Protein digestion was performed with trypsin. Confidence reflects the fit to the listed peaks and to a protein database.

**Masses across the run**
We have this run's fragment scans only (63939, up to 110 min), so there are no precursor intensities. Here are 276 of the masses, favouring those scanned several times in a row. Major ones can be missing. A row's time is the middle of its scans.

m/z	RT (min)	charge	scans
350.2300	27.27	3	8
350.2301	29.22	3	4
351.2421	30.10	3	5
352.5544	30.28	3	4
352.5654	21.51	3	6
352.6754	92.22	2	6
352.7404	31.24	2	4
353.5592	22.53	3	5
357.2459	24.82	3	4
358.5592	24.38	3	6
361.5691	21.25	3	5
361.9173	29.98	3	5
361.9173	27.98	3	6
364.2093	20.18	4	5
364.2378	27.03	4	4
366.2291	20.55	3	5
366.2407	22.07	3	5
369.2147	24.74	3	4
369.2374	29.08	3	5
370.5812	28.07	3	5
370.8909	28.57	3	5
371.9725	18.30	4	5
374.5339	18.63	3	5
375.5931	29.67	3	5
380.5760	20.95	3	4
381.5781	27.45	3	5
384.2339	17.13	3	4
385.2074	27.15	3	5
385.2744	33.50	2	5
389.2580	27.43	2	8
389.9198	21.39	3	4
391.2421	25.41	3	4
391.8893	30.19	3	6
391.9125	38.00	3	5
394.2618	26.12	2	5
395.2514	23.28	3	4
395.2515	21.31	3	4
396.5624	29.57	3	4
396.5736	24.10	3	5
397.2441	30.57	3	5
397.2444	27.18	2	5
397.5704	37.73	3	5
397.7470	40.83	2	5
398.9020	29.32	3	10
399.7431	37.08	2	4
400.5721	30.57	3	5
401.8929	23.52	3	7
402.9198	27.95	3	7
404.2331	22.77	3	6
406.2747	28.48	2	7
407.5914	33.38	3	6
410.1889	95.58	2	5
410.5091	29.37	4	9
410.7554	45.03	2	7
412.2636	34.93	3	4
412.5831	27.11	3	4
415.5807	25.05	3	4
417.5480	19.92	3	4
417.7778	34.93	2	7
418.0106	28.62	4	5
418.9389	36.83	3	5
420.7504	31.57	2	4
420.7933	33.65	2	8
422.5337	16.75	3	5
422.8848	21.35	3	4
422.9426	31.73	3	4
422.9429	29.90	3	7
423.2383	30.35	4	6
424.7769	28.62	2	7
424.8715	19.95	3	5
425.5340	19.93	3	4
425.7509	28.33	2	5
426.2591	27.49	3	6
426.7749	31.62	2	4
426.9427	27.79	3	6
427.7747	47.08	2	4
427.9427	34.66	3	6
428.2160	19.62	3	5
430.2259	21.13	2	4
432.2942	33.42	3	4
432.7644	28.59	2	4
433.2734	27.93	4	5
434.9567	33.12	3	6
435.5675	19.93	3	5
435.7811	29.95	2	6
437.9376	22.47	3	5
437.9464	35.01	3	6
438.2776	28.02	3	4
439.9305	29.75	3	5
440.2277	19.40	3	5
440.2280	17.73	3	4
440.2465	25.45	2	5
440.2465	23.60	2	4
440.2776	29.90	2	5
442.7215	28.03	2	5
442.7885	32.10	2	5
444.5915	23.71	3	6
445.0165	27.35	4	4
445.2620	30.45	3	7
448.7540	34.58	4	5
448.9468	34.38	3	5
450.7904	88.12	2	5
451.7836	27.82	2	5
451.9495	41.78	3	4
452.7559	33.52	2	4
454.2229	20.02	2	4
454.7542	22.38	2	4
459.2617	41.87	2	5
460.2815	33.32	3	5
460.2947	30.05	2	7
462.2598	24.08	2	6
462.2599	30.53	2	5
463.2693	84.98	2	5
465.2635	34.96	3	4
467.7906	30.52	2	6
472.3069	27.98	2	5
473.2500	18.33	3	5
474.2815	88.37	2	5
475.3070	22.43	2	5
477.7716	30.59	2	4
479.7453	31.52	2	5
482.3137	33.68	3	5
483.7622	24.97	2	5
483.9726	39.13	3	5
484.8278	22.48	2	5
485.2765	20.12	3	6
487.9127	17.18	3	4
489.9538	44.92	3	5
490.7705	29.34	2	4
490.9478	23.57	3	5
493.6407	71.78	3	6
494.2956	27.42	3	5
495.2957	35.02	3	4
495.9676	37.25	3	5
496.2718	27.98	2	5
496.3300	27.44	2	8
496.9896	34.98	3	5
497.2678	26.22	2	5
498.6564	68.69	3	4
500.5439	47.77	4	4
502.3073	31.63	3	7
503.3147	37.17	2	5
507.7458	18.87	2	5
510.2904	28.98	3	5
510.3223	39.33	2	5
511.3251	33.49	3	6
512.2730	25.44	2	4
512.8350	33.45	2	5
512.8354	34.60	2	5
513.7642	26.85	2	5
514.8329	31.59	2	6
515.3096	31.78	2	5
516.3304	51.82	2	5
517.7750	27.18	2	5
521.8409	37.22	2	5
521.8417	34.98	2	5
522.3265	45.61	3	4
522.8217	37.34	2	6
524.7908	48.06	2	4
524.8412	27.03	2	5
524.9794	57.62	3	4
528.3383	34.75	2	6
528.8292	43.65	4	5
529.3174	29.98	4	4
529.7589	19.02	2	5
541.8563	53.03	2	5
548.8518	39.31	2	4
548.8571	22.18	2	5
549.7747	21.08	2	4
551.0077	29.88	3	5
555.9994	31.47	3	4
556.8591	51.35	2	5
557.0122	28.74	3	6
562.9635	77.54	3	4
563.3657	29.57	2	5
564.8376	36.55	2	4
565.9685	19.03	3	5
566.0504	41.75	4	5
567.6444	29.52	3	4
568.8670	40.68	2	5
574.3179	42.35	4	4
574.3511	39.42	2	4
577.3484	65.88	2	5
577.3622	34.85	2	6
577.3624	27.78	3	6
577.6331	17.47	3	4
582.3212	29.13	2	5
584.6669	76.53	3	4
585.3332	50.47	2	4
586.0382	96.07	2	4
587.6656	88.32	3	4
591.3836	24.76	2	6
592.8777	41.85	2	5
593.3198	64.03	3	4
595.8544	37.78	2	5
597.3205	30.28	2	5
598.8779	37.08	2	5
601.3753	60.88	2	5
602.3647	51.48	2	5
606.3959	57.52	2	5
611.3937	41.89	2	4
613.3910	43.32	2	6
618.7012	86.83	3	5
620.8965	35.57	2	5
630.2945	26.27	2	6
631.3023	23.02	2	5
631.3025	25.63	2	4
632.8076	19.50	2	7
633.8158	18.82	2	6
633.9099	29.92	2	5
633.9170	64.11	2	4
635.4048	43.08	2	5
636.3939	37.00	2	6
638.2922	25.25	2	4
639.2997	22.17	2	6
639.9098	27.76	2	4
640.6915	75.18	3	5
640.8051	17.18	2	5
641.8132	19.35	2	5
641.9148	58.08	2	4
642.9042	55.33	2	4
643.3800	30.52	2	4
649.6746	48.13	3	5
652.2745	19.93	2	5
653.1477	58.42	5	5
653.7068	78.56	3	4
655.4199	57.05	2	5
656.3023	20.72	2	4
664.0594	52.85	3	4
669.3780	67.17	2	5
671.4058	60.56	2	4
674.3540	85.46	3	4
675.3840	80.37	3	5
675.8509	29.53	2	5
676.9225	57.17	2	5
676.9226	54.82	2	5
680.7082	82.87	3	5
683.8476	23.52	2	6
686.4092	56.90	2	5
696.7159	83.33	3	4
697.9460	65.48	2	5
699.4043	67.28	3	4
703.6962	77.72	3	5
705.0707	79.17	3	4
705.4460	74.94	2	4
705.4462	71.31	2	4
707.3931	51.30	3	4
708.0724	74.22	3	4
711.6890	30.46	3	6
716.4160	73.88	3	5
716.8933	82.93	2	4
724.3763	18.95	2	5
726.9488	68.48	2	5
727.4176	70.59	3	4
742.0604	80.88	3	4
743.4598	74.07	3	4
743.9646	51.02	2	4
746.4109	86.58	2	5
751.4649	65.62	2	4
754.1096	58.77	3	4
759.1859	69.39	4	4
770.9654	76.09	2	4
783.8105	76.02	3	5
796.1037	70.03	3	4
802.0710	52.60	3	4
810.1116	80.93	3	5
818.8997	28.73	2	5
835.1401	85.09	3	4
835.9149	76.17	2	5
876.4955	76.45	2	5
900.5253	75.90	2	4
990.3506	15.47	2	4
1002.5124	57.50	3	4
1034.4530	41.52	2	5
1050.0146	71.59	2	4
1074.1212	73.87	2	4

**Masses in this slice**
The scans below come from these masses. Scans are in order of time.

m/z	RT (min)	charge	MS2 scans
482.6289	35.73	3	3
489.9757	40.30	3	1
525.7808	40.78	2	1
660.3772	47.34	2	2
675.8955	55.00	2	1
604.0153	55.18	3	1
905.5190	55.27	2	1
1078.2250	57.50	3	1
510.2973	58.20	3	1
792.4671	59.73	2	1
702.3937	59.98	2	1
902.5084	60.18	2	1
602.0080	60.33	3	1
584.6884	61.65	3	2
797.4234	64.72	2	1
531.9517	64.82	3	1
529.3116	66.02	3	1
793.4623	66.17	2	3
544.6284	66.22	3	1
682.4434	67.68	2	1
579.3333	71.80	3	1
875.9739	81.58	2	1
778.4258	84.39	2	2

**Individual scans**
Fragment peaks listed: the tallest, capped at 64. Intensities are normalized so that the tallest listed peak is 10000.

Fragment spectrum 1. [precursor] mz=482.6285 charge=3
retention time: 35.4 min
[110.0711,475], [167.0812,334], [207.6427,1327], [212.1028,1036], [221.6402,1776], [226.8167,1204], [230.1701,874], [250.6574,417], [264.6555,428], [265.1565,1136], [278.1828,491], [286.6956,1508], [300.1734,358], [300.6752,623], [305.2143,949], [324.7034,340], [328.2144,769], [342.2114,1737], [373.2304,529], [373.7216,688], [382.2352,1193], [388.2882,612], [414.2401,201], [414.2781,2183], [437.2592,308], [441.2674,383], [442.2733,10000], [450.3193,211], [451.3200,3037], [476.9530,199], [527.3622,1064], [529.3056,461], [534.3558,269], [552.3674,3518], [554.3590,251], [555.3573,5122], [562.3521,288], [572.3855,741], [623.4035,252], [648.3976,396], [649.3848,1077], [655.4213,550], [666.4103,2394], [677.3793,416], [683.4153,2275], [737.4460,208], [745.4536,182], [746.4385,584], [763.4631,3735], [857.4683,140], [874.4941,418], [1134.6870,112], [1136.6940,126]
Call: [+304.2071]-HLQPNTK[+304.2071]
Est. probability: 70%
Competing matches: [+304.2071]-HIQPNTK[+304.2071] (30%)
The sequence fits with Ile and with Leu.
Peak labels under the best match: 442.2733 b1, 555.3573 b2, 763.4631 y4, 552.3674 y2, 451.3200 y1, 666.4103 y3, 683.4153 b3, 414.2781 a1, 221.6402 b1 2+, 342.2114 b3 2+, 382.2352 y4 2+, 649.3848 y3-NH3, 527.3622 a2, 212.1028 int. PN, 305.2143 cleaved tag, 373.7216 y4-NH3 2+, 746.4385 y4-NH3, 655.4213 a3, 373.2304 y4-H2O 2+, 278.1828 b2 2+, 110.0711 imm(H), 874.4941 y5-NH3, 648.3976 y3-H2O, 324.7034 y3-H2O 2+, 437.2592 y5-H2O 2+, 534.3558 y2-H2O, 476.9530 parent-NH3 3+, 745.4536 y4-H2O

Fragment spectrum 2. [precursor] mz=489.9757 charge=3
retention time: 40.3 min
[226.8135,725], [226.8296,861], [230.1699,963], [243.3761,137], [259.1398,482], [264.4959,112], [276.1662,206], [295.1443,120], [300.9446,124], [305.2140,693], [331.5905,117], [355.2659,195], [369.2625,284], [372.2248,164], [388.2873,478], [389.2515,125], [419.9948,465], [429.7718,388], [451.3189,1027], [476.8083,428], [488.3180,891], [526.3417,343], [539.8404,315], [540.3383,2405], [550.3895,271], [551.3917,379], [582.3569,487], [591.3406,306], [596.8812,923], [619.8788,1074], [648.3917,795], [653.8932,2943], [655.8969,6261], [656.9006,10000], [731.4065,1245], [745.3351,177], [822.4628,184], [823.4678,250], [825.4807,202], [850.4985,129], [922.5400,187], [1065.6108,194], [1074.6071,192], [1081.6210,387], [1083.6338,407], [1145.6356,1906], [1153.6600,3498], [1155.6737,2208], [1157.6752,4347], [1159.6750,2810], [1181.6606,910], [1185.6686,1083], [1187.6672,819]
Call: [+304.2071]-K[+304.2071]GGEVLTR
Est. probability: 90%
Peak labels: 540.3383 b5 2+, 731.4065 y7, 596.8812 b6 2+, 488.3180 y4, 305.2140 cleaved tag, 259.1398 y2-NH3, 369.2625 b1 2+, 276.1662 y2, 372.2248 y3-NH3, 389.2515 y3

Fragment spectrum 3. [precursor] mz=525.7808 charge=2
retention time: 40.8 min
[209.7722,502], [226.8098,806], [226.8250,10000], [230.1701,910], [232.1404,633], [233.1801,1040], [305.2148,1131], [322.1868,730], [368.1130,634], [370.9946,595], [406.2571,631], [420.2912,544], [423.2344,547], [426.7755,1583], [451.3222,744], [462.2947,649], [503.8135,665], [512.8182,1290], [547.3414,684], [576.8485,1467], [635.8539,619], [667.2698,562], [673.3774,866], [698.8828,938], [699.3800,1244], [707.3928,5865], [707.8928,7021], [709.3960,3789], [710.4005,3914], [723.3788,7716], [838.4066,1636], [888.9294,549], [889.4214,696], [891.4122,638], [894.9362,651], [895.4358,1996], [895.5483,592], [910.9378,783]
Call: no confident match

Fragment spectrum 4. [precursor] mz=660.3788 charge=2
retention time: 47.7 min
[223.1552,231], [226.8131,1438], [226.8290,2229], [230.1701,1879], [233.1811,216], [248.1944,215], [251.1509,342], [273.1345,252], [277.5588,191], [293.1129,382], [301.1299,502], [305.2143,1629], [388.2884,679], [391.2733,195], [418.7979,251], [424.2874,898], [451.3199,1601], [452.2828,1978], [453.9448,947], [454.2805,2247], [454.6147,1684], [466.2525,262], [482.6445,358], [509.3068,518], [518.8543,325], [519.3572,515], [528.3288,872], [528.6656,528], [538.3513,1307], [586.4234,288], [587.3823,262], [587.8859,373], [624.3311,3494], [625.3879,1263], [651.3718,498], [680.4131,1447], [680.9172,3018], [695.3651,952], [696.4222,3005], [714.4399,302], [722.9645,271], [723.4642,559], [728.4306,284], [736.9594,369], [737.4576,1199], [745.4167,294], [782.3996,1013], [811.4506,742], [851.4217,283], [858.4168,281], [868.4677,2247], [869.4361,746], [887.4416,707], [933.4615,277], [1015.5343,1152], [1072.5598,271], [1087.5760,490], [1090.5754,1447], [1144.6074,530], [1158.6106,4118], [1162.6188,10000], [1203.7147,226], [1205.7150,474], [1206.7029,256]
Call: [+304.2071]-FGDASSK[+304.2071]
Est. probability: 99%
Peak labels: 624.3311 b3, 696.4222 y4, 868.4677 y6, 452.2828 b1, 305.2143 cleaved tag, 451.3199 y1, 538.3513 y2, 625.3879 y3, 782.3996 b5, 695.3651 b4, 424.2874 a1, 869.4361 b6, 811.4506 y5, 509.3068 b2, 651.3718 parent-H2O 2+, 851.4217 b6-H2O

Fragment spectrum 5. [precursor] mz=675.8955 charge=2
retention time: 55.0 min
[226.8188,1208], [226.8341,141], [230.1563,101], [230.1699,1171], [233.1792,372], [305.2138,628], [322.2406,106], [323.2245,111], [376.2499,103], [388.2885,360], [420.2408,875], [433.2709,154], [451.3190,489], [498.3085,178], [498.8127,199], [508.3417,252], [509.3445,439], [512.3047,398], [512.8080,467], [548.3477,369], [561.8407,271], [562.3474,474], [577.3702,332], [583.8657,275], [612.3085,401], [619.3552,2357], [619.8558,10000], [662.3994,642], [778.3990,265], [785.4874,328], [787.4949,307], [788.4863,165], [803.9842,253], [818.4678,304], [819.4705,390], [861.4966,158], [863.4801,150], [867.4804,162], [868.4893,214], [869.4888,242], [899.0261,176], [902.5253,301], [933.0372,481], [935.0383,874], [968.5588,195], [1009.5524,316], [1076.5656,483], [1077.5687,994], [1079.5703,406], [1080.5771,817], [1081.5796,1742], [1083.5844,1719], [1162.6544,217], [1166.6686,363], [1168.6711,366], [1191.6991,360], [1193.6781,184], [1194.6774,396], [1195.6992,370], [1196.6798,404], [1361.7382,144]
Call: unassigned

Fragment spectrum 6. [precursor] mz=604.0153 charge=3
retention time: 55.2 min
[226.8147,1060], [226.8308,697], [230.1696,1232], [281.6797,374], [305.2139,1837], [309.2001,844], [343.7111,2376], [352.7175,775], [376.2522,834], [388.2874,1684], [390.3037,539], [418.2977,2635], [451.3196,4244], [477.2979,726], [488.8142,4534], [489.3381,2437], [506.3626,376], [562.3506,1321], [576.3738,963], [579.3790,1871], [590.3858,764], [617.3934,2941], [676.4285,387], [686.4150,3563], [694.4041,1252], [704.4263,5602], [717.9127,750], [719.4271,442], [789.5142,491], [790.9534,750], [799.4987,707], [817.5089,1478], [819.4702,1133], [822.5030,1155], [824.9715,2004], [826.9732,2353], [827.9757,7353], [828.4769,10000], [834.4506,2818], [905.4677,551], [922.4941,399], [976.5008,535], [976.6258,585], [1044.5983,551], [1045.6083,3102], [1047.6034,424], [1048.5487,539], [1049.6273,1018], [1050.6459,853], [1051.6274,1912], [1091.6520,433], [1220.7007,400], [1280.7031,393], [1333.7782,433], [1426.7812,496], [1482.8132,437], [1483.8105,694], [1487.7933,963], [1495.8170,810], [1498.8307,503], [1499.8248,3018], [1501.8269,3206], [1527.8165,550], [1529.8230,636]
Call: [+304.2071]-LAQSLANNDQK[+304.2071]
Est. probability: 99%
Peak labels: 704.4263 b4, 451.3196 y1, 686.4150 b4-H2O, 617.3934 b3, 418.2977 b1, 489.3381 b2, 579.3790 y2, 305.2139 cleaved tag, 817.5089 b5, 562.3506 y2-NH3, 694.4041 y3, 799.4987 b5-H2O, 905.4677 y5-NH3, 390.3037 a1, 976.5008 y6-NH3, 789.5142 a5, 922.4941 y5, 676.4285 a4, 281.6797 y2-NH3 2+
Likely co-fragmented peptide: [+304.2071]-ATLEDLGQAK[+304.2071]R/3 at m/z 604.03, with 477.2979 b2, 590.3858 b3, 719.4271 b4, 834.4506 b5, 976.6258 y6, 1091.6520 y7, 1333.7782 y9

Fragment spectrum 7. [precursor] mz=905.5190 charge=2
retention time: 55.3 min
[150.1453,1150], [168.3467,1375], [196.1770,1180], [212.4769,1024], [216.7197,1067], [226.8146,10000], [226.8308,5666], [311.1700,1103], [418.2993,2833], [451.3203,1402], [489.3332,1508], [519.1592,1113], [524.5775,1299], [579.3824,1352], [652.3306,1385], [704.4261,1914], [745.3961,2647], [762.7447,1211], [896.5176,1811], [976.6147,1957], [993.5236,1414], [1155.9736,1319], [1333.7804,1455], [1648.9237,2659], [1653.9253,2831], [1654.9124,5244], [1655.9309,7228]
The same neutral mass as scan 6, in a different charge state and at about the same time. Shared peaks include scan 6's b1, b2, b4, y1 and y2.
Call: [+304.2071]-LAQSLANNDQK[+304.2071]
Est. probability: 99%
Peak labels: 418.2993 b1, 704.4261 b4, 896.5176 parent-H2O 2+, 489.3332 b2, 993.5236 y6, 451.3203 y1, 579.3824 y2

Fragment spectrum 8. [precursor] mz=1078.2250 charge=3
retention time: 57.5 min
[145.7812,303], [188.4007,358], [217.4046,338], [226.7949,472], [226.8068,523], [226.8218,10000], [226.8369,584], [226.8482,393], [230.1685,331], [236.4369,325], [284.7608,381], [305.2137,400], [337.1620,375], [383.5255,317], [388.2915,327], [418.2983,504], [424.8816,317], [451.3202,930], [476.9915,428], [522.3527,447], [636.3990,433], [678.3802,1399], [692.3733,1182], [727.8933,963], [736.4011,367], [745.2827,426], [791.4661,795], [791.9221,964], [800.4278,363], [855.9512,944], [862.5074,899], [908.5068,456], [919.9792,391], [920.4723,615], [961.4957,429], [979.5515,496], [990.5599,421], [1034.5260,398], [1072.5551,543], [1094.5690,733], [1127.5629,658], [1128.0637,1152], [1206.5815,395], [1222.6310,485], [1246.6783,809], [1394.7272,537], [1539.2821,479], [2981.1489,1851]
Call: [+304.2071]-LMEIAQQQHAQQQTAGADASANNAK[+304.2071]
Est. probability: 99%
Peak labels: 678.3802 b3, 692.3733 b9 2+, 1128.0637 b18 2+ iso1, 791.9221 b11 2+, 727.8933 b10 2+, 855.9512 b12 2+, 451.3202 y1, 862.5074 b5, 1246.6783 b8, 791.4661 b4, 1094.5690 y8, 1127.5629 b18 2+, 1072.5551 parent-NH3 3+, 1394.7272 y12, 418.2983 b1, 979.5515 y7, 1222.6310 y10, 908.5068 y6, 522.3527 y2, 636.3990 y3, 961.4957 b14-H2O 2+, 990.5599 b6, 305.2137 cleaved tag, 1034.5260 b16 2+, 1206.5815 b20 2+, 919.9792 b13 2+, 337.1620 int. QHA

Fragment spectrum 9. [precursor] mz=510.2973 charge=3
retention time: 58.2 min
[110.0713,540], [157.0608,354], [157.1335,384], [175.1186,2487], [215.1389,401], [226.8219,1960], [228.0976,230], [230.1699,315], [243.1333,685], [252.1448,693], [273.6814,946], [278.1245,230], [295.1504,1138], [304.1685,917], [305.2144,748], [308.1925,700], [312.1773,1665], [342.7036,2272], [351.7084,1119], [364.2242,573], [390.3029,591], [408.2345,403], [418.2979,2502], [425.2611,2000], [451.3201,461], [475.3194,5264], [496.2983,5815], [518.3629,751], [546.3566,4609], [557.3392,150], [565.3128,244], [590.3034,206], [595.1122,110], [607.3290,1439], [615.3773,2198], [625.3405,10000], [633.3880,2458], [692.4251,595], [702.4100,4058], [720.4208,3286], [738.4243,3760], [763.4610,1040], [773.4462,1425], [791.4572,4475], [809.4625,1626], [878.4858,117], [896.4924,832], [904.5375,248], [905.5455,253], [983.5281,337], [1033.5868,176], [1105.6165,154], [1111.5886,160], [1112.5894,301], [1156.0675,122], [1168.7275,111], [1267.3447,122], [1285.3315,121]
Call: [+304.2071]-IGASSAIEALHR
Est. probability: 99%
Peak labels: 625.3405 y5, 496.2983 y4, 475.3194 b2, 546.3566 b3, 791.4572 b6, 702.4100 b5-H2O, 738.4243 y6, 720.4208 b5, 418.2979 b1, 175.1186 y1, 633.3880 b4, 615.3773 b4-H2O, 425.2611 y3, 312.1773 y2, 809.4625 y7, 607.3290 y5-H2O, 773.4462 b6-H2O, 295.1504 y2-NH3, 763.4610 a6, 304.1685 y5-H2O 2+, 896.4924 y8, 518.3629 a3, 305.2144 cleaved tag, 243.1333 int. IE, 692.4251 a5, 390.3029 a1, 110.0713 imm(H), 408.2345 y3-NH3, 215.1389 int. IE-CO, 983.5281 y9, 905.5455 b7 iso1, 904.5375 b7, 1033.5868 b8, 1111.5886 y11, 878.4858 y8-H2O

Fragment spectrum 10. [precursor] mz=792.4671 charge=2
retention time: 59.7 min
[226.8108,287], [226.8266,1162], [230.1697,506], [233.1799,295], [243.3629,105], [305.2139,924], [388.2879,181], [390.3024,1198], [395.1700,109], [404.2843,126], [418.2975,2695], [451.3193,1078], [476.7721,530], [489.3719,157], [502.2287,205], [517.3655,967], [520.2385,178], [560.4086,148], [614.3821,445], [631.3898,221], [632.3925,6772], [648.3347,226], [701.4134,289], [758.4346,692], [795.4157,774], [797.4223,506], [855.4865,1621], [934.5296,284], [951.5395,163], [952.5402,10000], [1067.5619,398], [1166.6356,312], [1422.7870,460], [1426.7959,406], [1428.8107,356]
Call: [+304.2071]-IVDPPGSYK[+304.2071]
Est. probability: 99%
Peak labels: 952.5402 y6, 632.3925 b3, 418.2975 b1, 855.4865 y5, 390.3024 a1, 451.3193 y1, 517.3655 b2, 305.2139 cleaved tag, 758.4346 y4, 476.7721 y6 2+, 614.3821 y2, 1067.5619 y7, 1166.6356 y8, 701.4134 y3, 934.5296 y6-H2O, 502.2287 int. PPGSY, 489.3719 a2

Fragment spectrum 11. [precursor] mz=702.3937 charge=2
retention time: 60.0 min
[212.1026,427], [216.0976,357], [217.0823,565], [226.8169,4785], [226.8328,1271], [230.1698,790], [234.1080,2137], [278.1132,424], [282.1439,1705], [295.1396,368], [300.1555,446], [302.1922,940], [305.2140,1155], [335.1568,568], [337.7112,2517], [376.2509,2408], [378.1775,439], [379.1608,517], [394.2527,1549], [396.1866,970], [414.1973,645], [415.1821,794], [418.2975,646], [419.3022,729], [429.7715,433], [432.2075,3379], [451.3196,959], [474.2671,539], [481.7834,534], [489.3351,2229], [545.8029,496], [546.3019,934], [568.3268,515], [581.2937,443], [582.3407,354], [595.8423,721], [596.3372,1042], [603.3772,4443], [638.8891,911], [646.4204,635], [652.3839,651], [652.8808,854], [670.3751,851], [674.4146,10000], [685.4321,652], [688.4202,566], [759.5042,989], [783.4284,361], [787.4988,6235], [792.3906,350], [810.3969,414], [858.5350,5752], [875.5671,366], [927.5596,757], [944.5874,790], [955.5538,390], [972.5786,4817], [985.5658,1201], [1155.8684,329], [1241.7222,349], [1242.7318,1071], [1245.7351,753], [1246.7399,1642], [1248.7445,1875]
Call: [+304.2071]-AINALANPTTN
Est. probability: 99%
Peak labels: 674.4146 b4, 787.4988 b5, 858.5350 b6, 972.5786 b7, 603.3772 b3, 432.2075 y4, 376.2509 b1, 489.3351 b2, 234.1080 y2, 282.1439 int. PTT-H2O, 305.2140 cleaved tag, 759.5042 a5, 415.1821 y4-NH3, 944.5874 a7, 414.1973 y4-H2O, 646.4204 a4, 335.1568 y3, 217.0823 y2-NH3, 300.1555 int. PTT, 212.1026 int. NP, 955.5538 b7-NH3, 216.0976 y2-H2O

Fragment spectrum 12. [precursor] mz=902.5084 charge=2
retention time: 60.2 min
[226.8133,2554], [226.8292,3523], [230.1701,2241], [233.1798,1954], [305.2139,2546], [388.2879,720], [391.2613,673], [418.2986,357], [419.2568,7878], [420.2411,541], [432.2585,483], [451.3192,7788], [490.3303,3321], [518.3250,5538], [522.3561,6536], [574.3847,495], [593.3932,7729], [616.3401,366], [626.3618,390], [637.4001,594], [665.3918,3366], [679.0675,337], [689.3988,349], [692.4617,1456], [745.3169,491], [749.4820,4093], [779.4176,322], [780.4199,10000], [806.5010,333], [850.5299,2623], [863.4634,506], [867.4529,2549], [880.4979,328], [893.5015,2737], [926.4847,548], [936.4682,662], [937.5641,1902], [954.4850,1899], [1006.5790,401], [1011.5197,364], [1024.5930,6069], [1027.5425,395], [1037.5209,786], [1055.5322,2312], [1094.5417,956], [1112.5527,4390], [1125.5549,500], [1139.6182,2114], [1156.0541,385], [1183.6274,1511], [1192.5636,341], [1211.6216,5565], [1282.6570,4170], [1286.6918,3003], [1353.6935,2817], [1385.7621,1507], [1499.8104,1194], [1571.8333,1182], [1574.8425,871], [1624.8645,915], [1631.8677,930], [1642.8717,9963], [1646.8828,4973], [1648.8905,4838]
Call: [+304.2071]-NVFDSSTGVAAK[+304.2071]
Est. probability: 99%
Peak labels: 780.4199 b4, 419.2568 b1, 451.3192 y1, 593.3932 y3, 522.3561 y2, 1024.5930 y8, 1211.6216 b9, 518.3250 b2, 1112.5527 b8, 1282.6570 b10, 749.4820 y5, 665.3918 b3, 490.3303 a2, 1286.6918 y10, 1353.6935 b11, 893.5015 parent-H2O 2+, 850.5299 y6, 867.4529 b5, 305.2139 cleaved tag, 1055.5322 b7, 1139.6182 y9, 937.5641 y7, 954.4850 b6, 1183.6274 a9, 1385.7621 y11, 692.4617 y4, 1094.5417 b8-H2O, 1037.5209 b7-H2O, 391.2613 a1, 936.4682 b6-H2O, 637.4001 a3, 926.4847 a6, 1006.5790 y8-H2O, 1027.5425 a7

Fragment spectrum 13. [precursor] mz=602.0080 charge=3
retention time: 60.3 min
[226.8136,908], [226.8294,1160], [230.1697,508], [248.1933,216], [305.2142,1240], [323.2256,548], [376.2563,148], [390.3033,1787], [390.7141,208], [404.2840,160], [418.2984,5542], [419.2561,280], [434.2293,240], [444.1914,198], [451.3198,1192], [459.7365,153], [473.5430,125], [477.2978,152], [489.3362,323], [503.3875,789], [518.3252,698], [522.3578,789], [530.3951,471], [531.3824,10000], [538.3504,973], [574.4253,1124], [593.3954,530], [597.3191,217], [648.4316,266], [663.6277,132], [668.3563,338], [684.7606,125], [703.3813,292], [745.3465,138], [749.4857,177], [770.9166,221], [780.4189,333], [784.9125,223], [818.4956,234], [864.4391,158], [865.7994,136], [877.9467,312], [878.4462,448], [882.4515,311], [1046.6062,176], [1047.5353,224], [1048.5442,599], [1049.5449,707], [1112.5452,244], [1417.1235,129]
Same neutral mass as scan 12, in a different charge state and at about the same time. Recurring here: that scan's b1, b2, b4, b8, y1, y2, y3 and y5.
Call: [+304.2071]-NVFDSSTGVAAK[+304.2071]
Est. probability: 90%
Peak labels: 305.2142 cleaved tag, 451.3198 y1, 522.3578 y2, 518.3252 b2, 593.3954 y3, 780.4189 b4, 419.2561 b1, 1112.5452 b8, 749.4857 y5

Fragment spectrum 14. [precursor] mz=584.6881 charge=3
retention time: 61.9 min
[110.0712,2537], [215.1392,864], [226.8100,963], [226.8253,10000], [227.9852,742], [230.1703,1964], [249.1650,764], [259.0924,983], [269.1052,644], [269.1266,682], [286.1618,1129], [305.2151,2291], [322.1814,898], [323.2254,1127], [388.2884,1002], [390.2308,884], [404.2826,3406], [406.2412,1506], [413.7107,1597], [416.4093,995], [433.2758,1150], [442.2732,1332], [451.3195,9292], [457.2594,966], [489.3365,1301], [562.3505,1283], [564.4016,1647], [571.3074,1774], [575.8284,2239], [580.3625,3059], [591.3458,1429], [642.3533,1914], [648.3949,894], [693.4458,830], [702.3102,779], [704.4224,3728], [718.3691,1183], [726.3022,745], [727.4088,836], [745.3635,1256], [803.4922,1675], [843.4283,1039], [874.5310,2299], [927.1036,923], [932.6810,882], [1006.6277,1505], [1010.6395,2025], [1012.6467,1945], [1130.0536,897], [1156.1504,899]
Call: [+304.2071]-QGTLVAINAEK[+304.2071]
Est. probability: 99%
Peak labels: 451.3195 y1, 704.4224 b4, 580.3625 y2, 874.5310 b6, 305.2151 cleaved tag, 803.4922 b5, 591.3458 b3, 562.3505 y2-H2O, 433.2758 b1

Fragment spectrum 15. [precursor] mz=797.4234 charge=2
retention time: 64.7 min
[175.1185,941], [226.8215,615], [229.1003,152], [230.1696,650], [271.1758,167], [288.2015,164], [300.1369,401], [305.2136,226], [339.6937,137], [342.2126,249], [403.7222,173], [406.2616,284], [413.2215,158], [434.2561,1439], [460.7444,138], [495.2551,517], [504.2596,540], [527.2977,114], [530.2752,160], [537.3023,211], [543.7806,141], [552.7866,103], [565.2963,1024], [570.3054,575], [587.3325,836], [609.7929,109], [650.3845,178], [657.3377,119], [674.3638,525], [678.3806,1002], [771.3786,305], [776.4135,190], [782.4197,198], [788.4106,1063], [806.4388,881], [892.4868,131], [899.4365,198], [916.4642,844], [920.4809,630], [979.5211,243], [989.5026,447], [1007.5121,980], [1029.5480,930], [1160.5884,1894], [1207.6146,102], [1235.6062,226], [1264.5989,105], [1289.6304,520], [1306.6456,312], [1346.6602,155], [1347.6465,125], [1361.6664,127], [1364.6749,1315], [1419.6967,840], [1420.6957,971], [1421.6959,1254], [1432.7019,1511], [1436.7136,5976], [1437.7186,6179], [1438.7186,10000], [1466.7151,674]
Call: [+304.2071]-EMLQNSPMALR
Est. probability: 99%
Peak labels: 1160.5884 y10, 434.2561 b1, 788.4106 y7, 565.2963 b2, 678.3806 b3, 1007.5121 b6, 175.1185 y1, 1029.5480 y9, 806.4388 b4, 916.4642 y8, 587.3325 y5, 920.4809 b5, 570.3054 y5-NH3, 674.3638 y6, 989.5026 b6-H2O, 300.1369 int. PMA, 1306.6456 b9, 771.3786 y7-NH3, 406.2616 a1, 342.2126 y3-NH3, 979.5211 a6, 1235.6062 b8, 305.2136 cleaved tag, 537.3023 a2, 899.4365 y8-NH3, 650.3845 a3, 271.1758 y2-NH3, 288.2015 y2, 413.2215 int. PMAL, 892.4868 a5, 657.3377 y6-NH3, 1207.6146 a8

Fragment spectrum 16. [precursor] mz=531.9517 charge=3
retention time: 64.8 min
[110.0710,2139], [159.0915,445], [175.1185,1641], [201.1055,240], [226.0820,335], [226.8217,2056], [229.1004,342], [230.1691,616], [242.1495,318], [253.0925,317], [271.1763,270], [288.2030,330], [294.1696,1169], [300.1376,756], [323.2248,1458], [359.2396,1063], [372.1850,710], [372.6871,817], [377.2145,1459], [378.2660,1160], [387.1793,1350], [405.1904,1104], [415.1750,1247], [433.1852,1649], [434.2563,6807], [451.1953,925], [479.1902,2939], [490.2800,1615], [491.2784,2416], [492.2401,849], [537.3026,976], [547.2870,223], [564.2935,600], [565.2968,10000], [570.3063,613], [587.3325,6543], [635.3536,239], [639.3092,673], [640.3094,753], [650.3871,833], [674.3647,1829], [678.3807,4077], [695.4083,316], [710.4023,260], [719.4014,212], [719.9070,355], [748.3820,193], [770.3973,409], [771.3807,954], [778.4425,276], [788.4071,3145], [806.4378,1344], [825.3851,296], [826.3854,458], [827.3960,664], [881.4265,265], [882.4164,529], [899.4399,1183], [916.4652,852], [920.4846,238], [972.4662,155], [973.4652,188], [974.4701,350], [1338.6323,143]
Same neutral mass as scan 15, at another charge and at about the same time. The peaks in common include that scan's b4, b5, y1, y2, y5, y6, y7 and y8.
Call: [+304.2071]-EMLQNSPMALR
Est. probability: 99%
Peak labels: 565.2968 b2, 434.2563 b1, 587.3325 y5, 678.3807 b3, 788.4071 y7, 674.3647 y6, 175.1185 y1, 490.2800 y4, 806.4378 b4, 899.4399 y8-NH3, 294.1696 y5 2+, 359.2396 y3, 537.3026 a2, 771.3807 y7-NH3, 916.4652 y8, 650.3871 a3, 300.1376 int. PMA, 570.3063 y5-NH3, 770.3973 y7-H2O, 229.1004 int. PM, 288.2030 y2, 242.1495 int. LQ, 778.4425 a4, 271.1763 y2-NH3, 201.1055 int. PM-CO, 920.4846 b5, 547.2870 b2-H2O

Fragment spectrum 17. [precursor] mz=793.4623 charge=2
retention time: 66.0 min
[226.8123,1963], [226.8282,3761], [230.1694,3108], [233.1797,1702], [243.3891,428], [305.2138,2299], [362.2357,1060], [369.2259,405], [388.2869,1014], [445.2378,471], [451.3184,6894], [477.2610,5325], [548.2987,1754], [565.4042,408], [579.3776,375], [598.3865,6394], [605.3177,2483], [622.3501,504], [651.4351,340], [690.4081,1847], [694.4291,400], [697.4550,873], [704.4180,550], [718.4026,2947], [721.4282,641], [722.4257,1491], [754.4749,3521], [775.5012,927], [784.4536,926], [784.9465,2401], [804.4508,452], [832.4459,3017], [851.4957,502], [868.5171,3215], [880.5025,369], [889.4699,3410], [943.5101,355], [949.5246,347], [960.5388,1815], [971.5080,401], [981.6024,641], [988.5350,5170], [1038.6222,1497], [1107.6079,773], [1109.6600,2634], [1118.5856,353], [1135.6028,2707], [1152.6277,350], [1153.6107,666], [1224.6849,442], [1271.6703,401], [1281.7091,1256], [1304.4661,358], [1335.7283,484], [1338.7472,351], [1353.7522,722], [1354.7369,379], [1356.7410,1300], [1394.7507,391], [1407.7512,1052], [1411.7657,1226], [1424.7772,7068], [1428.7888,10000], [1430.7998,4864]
Call: [+304.2071]-GDAGLNGVFK[+304.2071]
Est. probability: 99%
Peak labels: 451.3184 y1, 598.3865 y2, 477.2610 b2, 988.5350 b8, 754.4749 y4, 889.4699 b7, 868.5171 y5, 832.4459 b6, 718.4026 b5, 1135.6028 b9, 1109.6600 y8, 605.3177 b4, 784.9465 parent-NH3 2+, 305.2138 cleaved tag, 690.4081 a5, 960.5388 a8, 548.2987 b3, 1038.6222 y7, 362.2357 b1, 784.4536 parent-H2O 2+, 697.4550 y3, 1107.6079 a9, 981.6024 y6, 851.4957 y5-NH3, 804.4508 a6, 1224.6849 y9, 971.5080 b8-NH3, 1118.5856 b9-NH3

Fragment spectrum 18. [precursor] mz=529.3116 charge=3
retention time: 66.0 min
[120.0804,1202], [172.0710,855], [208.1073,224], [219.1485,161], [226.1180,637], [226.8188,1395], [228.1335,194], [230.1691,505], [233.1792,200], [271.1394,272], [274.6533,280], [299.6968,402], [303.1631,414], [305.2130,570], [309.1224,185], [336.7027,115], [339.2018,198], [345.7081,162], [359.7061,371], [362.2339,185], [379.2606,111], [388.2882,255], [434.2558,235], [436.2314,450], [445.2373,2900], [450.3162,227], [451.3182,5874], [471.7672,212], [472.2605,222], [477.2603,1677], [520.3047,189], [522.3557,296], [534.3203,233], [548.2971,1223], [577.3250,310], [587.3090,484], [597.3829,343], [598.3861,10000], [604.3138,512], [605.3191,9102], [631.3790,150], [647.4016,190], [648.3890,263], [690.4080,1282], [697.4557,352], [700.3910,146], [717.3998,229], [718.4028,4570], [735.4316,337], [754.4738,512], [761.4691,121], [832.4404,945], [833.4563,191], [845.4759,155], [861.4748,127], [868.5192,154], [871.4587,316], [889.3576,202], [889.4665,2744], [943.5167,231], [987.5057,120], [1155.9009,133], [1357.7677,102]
Same neutral mass as scan 17, at another charge and at about the same time. Shared peaks include scan 17's b5, b6, b7, y1, y2, y3, y4 and y5.
Call: [+304.2071]-GDAGLNGVFK[+304.2071]
Est. probability: 99%
Peak labels: 598.3861 y2, 605.3191 b4, 451.3182 y1, 718.4028 b5, 889.4665 b7, 477.2603 b2, 690.4080 a5, 548.2971 b3, 120.0804 imm(F), 832.4404 b6, 172.0710 int. NG, 305.2130 cleaved tag, 754.4738 y4, 587.3090 b4-H2O, 299.6968 y2 2+, 697.4557 y3, 871.4587 b7-H2O, 577.3250 a4, 271.1394 int. NGV, 228.1335 int. LN, 520.3047 a3, 362.2339 b1, 868.5192 y5, 700.3910 b5-H2O, 861.4748 a7

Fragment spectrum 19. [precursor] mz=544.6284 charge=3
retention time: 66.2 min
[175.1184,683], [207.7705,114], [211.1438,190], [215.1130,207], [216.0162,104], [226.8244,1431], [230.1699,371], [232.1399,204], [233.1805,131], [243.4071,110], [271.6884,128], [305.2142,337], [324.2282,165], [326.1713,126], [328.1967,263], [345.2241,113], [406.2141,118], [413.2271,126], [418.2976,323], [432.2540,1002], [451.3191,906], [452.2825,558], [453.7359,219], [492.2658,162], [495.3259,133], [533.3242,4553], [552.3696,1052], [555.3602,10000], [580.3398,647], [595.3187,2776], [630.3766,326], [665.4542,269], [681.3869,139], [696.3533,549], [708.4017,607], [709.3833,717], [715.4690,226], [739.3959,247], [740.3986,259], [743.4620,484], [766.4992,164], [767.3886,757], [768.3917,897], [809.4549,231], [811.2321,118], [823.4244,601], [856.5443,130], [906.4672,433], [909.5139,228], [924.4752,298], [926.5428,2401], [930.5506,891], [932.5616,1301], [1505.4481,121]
Call: [+304.2071]-FAGENTIYGSIR
Est. probability: 95%
Peak labels: 595.3187 y5, 432.2540 y4, 709.3833 b4, 175.1184 y1, 580.3398 b3, 708.4017 y6, 823.4244 b5, 452.2825 b1, 906.4672 b6-H2O, 305.2142 cleaved tag, 924.4752 b6, 809.4549 y7, 453.7359 y8-NH3 2+, 681.3869 a4, 495.3259 a2

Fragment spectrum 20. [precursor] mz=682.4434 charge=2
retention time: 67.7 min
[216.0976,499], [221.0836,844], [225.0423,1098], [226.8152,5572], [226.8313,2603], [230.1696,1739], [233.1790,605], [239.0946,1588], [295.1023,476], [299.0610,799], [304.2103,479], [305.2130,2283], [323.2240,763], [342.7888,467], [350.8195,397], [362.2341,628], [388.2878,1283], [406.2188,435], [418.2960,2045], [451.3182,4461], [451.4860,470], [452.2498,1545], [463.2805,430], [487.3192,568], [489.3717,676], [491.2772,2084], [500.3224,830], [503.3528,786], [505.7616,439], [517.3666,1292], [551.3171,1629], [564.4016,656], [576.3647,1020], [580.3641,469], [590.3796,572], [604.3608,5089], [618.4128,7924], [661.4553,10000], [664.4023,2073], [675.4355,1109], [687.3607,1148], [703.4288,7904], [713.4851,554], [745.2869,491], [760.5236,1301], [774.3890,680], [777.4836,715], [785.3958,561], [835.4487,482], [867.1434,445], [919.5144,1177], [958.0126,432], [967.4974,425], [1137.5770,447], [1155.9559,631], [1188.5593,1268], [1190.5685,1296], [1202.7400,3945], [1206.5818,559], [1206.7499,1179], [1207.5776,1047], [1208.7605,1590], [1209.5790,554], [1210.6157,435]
Call: [+304.2071]-GELVPLK[+304.2071]
Est. probability: 95%
Peak labels: 661.4553 y3, 703.4288 b4, 604.3608 b3, 451.3182 y1, 305.2130 cleaved tag, 491.2772 b2, 760.5236 y4, 675.4355 a4, 576.3647 a3, 564.4016 y2, 362.2341 b1, 463.2805 a2

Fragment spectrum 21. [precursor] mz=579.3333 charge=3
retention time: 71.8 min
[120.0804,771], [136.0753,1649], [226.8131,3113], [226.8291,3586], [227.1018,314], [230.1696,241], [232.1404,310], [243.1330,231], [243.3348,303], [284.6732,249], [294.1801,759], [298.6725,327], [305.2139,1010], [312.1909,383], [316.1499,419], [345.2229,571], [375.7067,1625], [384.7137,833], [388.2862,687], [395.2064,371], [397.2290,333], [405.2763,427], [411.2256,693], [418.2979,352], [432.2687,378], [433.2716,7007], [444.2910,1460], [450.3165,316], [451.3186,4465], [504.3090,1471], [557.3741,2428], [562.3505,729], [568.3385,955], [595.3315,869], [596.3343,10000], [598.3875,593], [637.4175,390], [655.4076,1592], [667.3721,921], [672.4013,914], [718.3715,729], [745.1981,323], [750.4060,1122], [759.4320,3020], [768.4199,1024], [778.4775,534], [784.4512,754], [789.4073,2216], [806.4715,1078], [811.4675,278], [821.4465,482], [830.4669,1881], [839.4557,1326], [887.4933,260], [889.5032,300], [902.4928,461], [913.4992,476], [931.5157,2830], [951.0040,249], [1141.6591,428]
Call: [+304.2071]-QAYTALEGFK[+304.2071]
Est. probability: 99%
Peak labels: 433.2716 b1, 451.3186 y1, 136.0753 imm(Y), 655.4076 y3, 504.3090 b2, 839.4557 b5, 750.4060 b4-H2O, 768.4199 b4, 305.2139 cleaved tag, 667.3721 b3, 120.0804 imm(F), 784.4512 y4, 598.3875 y2, 821.4465 b5-H2O, 405.2763 a1
Likely co-fragmented peptide: [+304.2071]-SYYALAESVK[+304.2071]/3 at m/z 580.33, with 637.4175 y3, 718.3715 b3, 789.4073 b4, 902.4928 b5

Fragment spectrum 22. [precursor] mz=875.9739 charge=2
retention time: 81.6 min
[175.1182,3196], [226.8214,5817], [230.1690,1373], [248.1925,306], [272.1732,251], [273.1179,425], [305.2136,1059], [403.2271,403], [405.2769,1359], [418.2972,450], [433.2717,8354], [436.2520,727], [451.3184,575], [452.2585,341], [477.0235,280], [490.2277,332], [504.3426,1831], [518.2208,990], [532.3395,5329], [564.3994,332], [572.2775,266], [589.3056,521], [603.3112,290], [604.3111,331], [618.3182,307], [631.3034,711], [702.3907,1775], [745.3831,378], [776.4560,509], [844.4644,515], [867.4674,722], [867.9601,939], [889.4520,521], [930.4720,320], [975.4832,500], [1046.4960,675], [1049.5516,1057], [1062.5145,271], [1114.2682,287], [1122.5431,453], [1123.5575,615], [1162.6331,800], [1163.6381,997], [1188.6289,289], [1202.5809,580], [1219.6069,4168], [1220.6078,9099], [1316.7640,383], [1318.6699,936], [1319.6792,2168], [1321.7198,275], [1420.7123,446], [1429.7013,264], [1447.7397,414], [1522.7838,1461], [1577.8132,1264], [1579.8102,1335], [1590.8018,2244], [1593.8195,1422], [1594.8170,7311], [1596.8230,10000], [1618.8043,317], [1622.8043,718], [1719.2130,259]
Call: [+304.2071]-QVPFSGEIWIDR
Est. probability: 99%
Peak labels: 433.2717 b1, 532.3395 b2, 1219.6069 y10, 175.1182 y1, 504.3426 a2, 702.3907 y5, 405.2769 a1, 305.2136 cleaved tag, 1049.5516 b7, 1163.6381 b8 iso1, 518.2208 int. PFSGE, 1318.6699 y11, 1162.6331 b8, 867.4674 parent-NH3 2+, 631.3034 int. PFSGEI, 1202.5809 y10-NH3, 589.3056 y4, 776.4560 b4, 975.4832 y8, 1122.5431 y9, 273.1179 y2-NH3, 403.2271 y3, 572.2775 y4-NH3

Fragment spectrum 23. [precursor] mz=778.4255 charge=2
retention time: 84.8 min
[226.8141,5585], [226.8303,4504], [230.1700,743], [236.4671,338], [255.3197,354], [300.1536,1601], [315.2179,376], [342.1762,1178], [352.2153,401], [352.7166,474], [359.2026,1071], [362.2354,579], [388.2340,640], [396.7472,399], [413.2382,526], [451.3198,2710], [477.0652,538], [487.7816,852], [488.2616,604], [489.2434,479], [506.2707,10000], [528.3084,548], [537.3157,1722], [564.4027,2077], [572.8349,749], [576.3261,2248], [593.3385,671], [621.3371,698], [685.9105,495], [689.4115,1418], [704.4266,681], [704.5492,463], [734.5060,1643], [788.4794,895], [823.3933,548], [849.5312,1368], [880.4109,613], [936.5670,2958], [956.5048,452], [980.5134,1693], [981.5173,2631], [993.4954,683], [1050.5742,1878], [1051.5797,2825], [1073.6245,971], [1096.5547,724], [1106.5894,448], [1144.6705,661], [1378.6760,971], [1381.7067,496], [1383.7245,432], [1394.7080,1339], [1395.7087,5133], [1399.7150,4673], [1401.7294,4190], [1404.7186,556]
Call: [+304.2071]-GVDLVFDFPSR
Est. probability: 99%
Peak labels: 506.2707 y4, 576.3261 b3, 1050.5742 b7, 980.5134 y8, 689.4115 b4, 342.1762 y3-NH3, 359.2026 y3, 788.4794 b5, 488.2616 y4-H2O, 362.2354 b1, 1381.7067 b10, 489.2434 y4-NH3

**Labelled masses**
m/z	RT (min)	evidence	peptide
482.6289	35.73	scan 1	[+304.2071]-HLQPNTK[+304.2071] (I or L uncertain)
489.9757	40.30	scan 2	[+304.2071]-K[+304.2071]GGEVLTR
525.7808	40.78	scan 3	unassigned
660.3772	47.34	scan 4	[+304.2071]-FGDASSK[+304.2071]
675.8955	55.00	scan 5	unassigned
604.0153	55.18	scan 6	[+304.2071]-LAQSLANNDQK[+304.2071]
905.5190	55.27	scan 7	[+304.2071]-LAQSLANNDQK[+304.2071]
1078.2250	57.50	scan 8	[+304.2071]-LMEIAQQQHAQQQTAGADASANNAK[+304.2071]
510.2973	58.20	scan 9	[+304.2071]-IGASSAIEALHR
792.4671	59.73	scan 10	[+304.2071]-IVDPPGSYK[+304.2071]
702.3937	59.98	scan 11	[+304.2071]-AINALANPTTN
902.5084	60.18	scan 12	[+304.2071]-NVFDSSTGVAAK[+304.2071]
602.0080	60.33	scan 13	[+304.2071]-NVFDSSTGVAAK[+304.2071]
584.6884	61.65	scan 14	[+304.2071]-QGTLVAINAEK[+304.2071]
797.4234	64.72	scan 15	[+304.2071]-EMLQNSPMALR
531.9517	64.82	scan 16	[+304.2071]-EMLQNSPMALR
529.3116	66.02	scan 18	[+304.2071]-GDAGLNGVFK[+304.2071]
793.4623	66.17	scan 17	[+304.2071]-GDAGLNGVFK[+304.2071]
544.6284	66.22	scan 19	[+304.2071]-FAGENTIYGSIR
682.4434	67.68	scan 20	[+304.2071]-GELVPLK[+304.2071]
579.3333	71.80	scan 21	[+304.2071]-QAYTALEGFK[+304.2071]
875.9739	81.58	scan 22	[+304.2071]-QVPFSGEIWIDR
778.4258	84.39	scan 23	[+304.2071]-GVDLVFDFPSR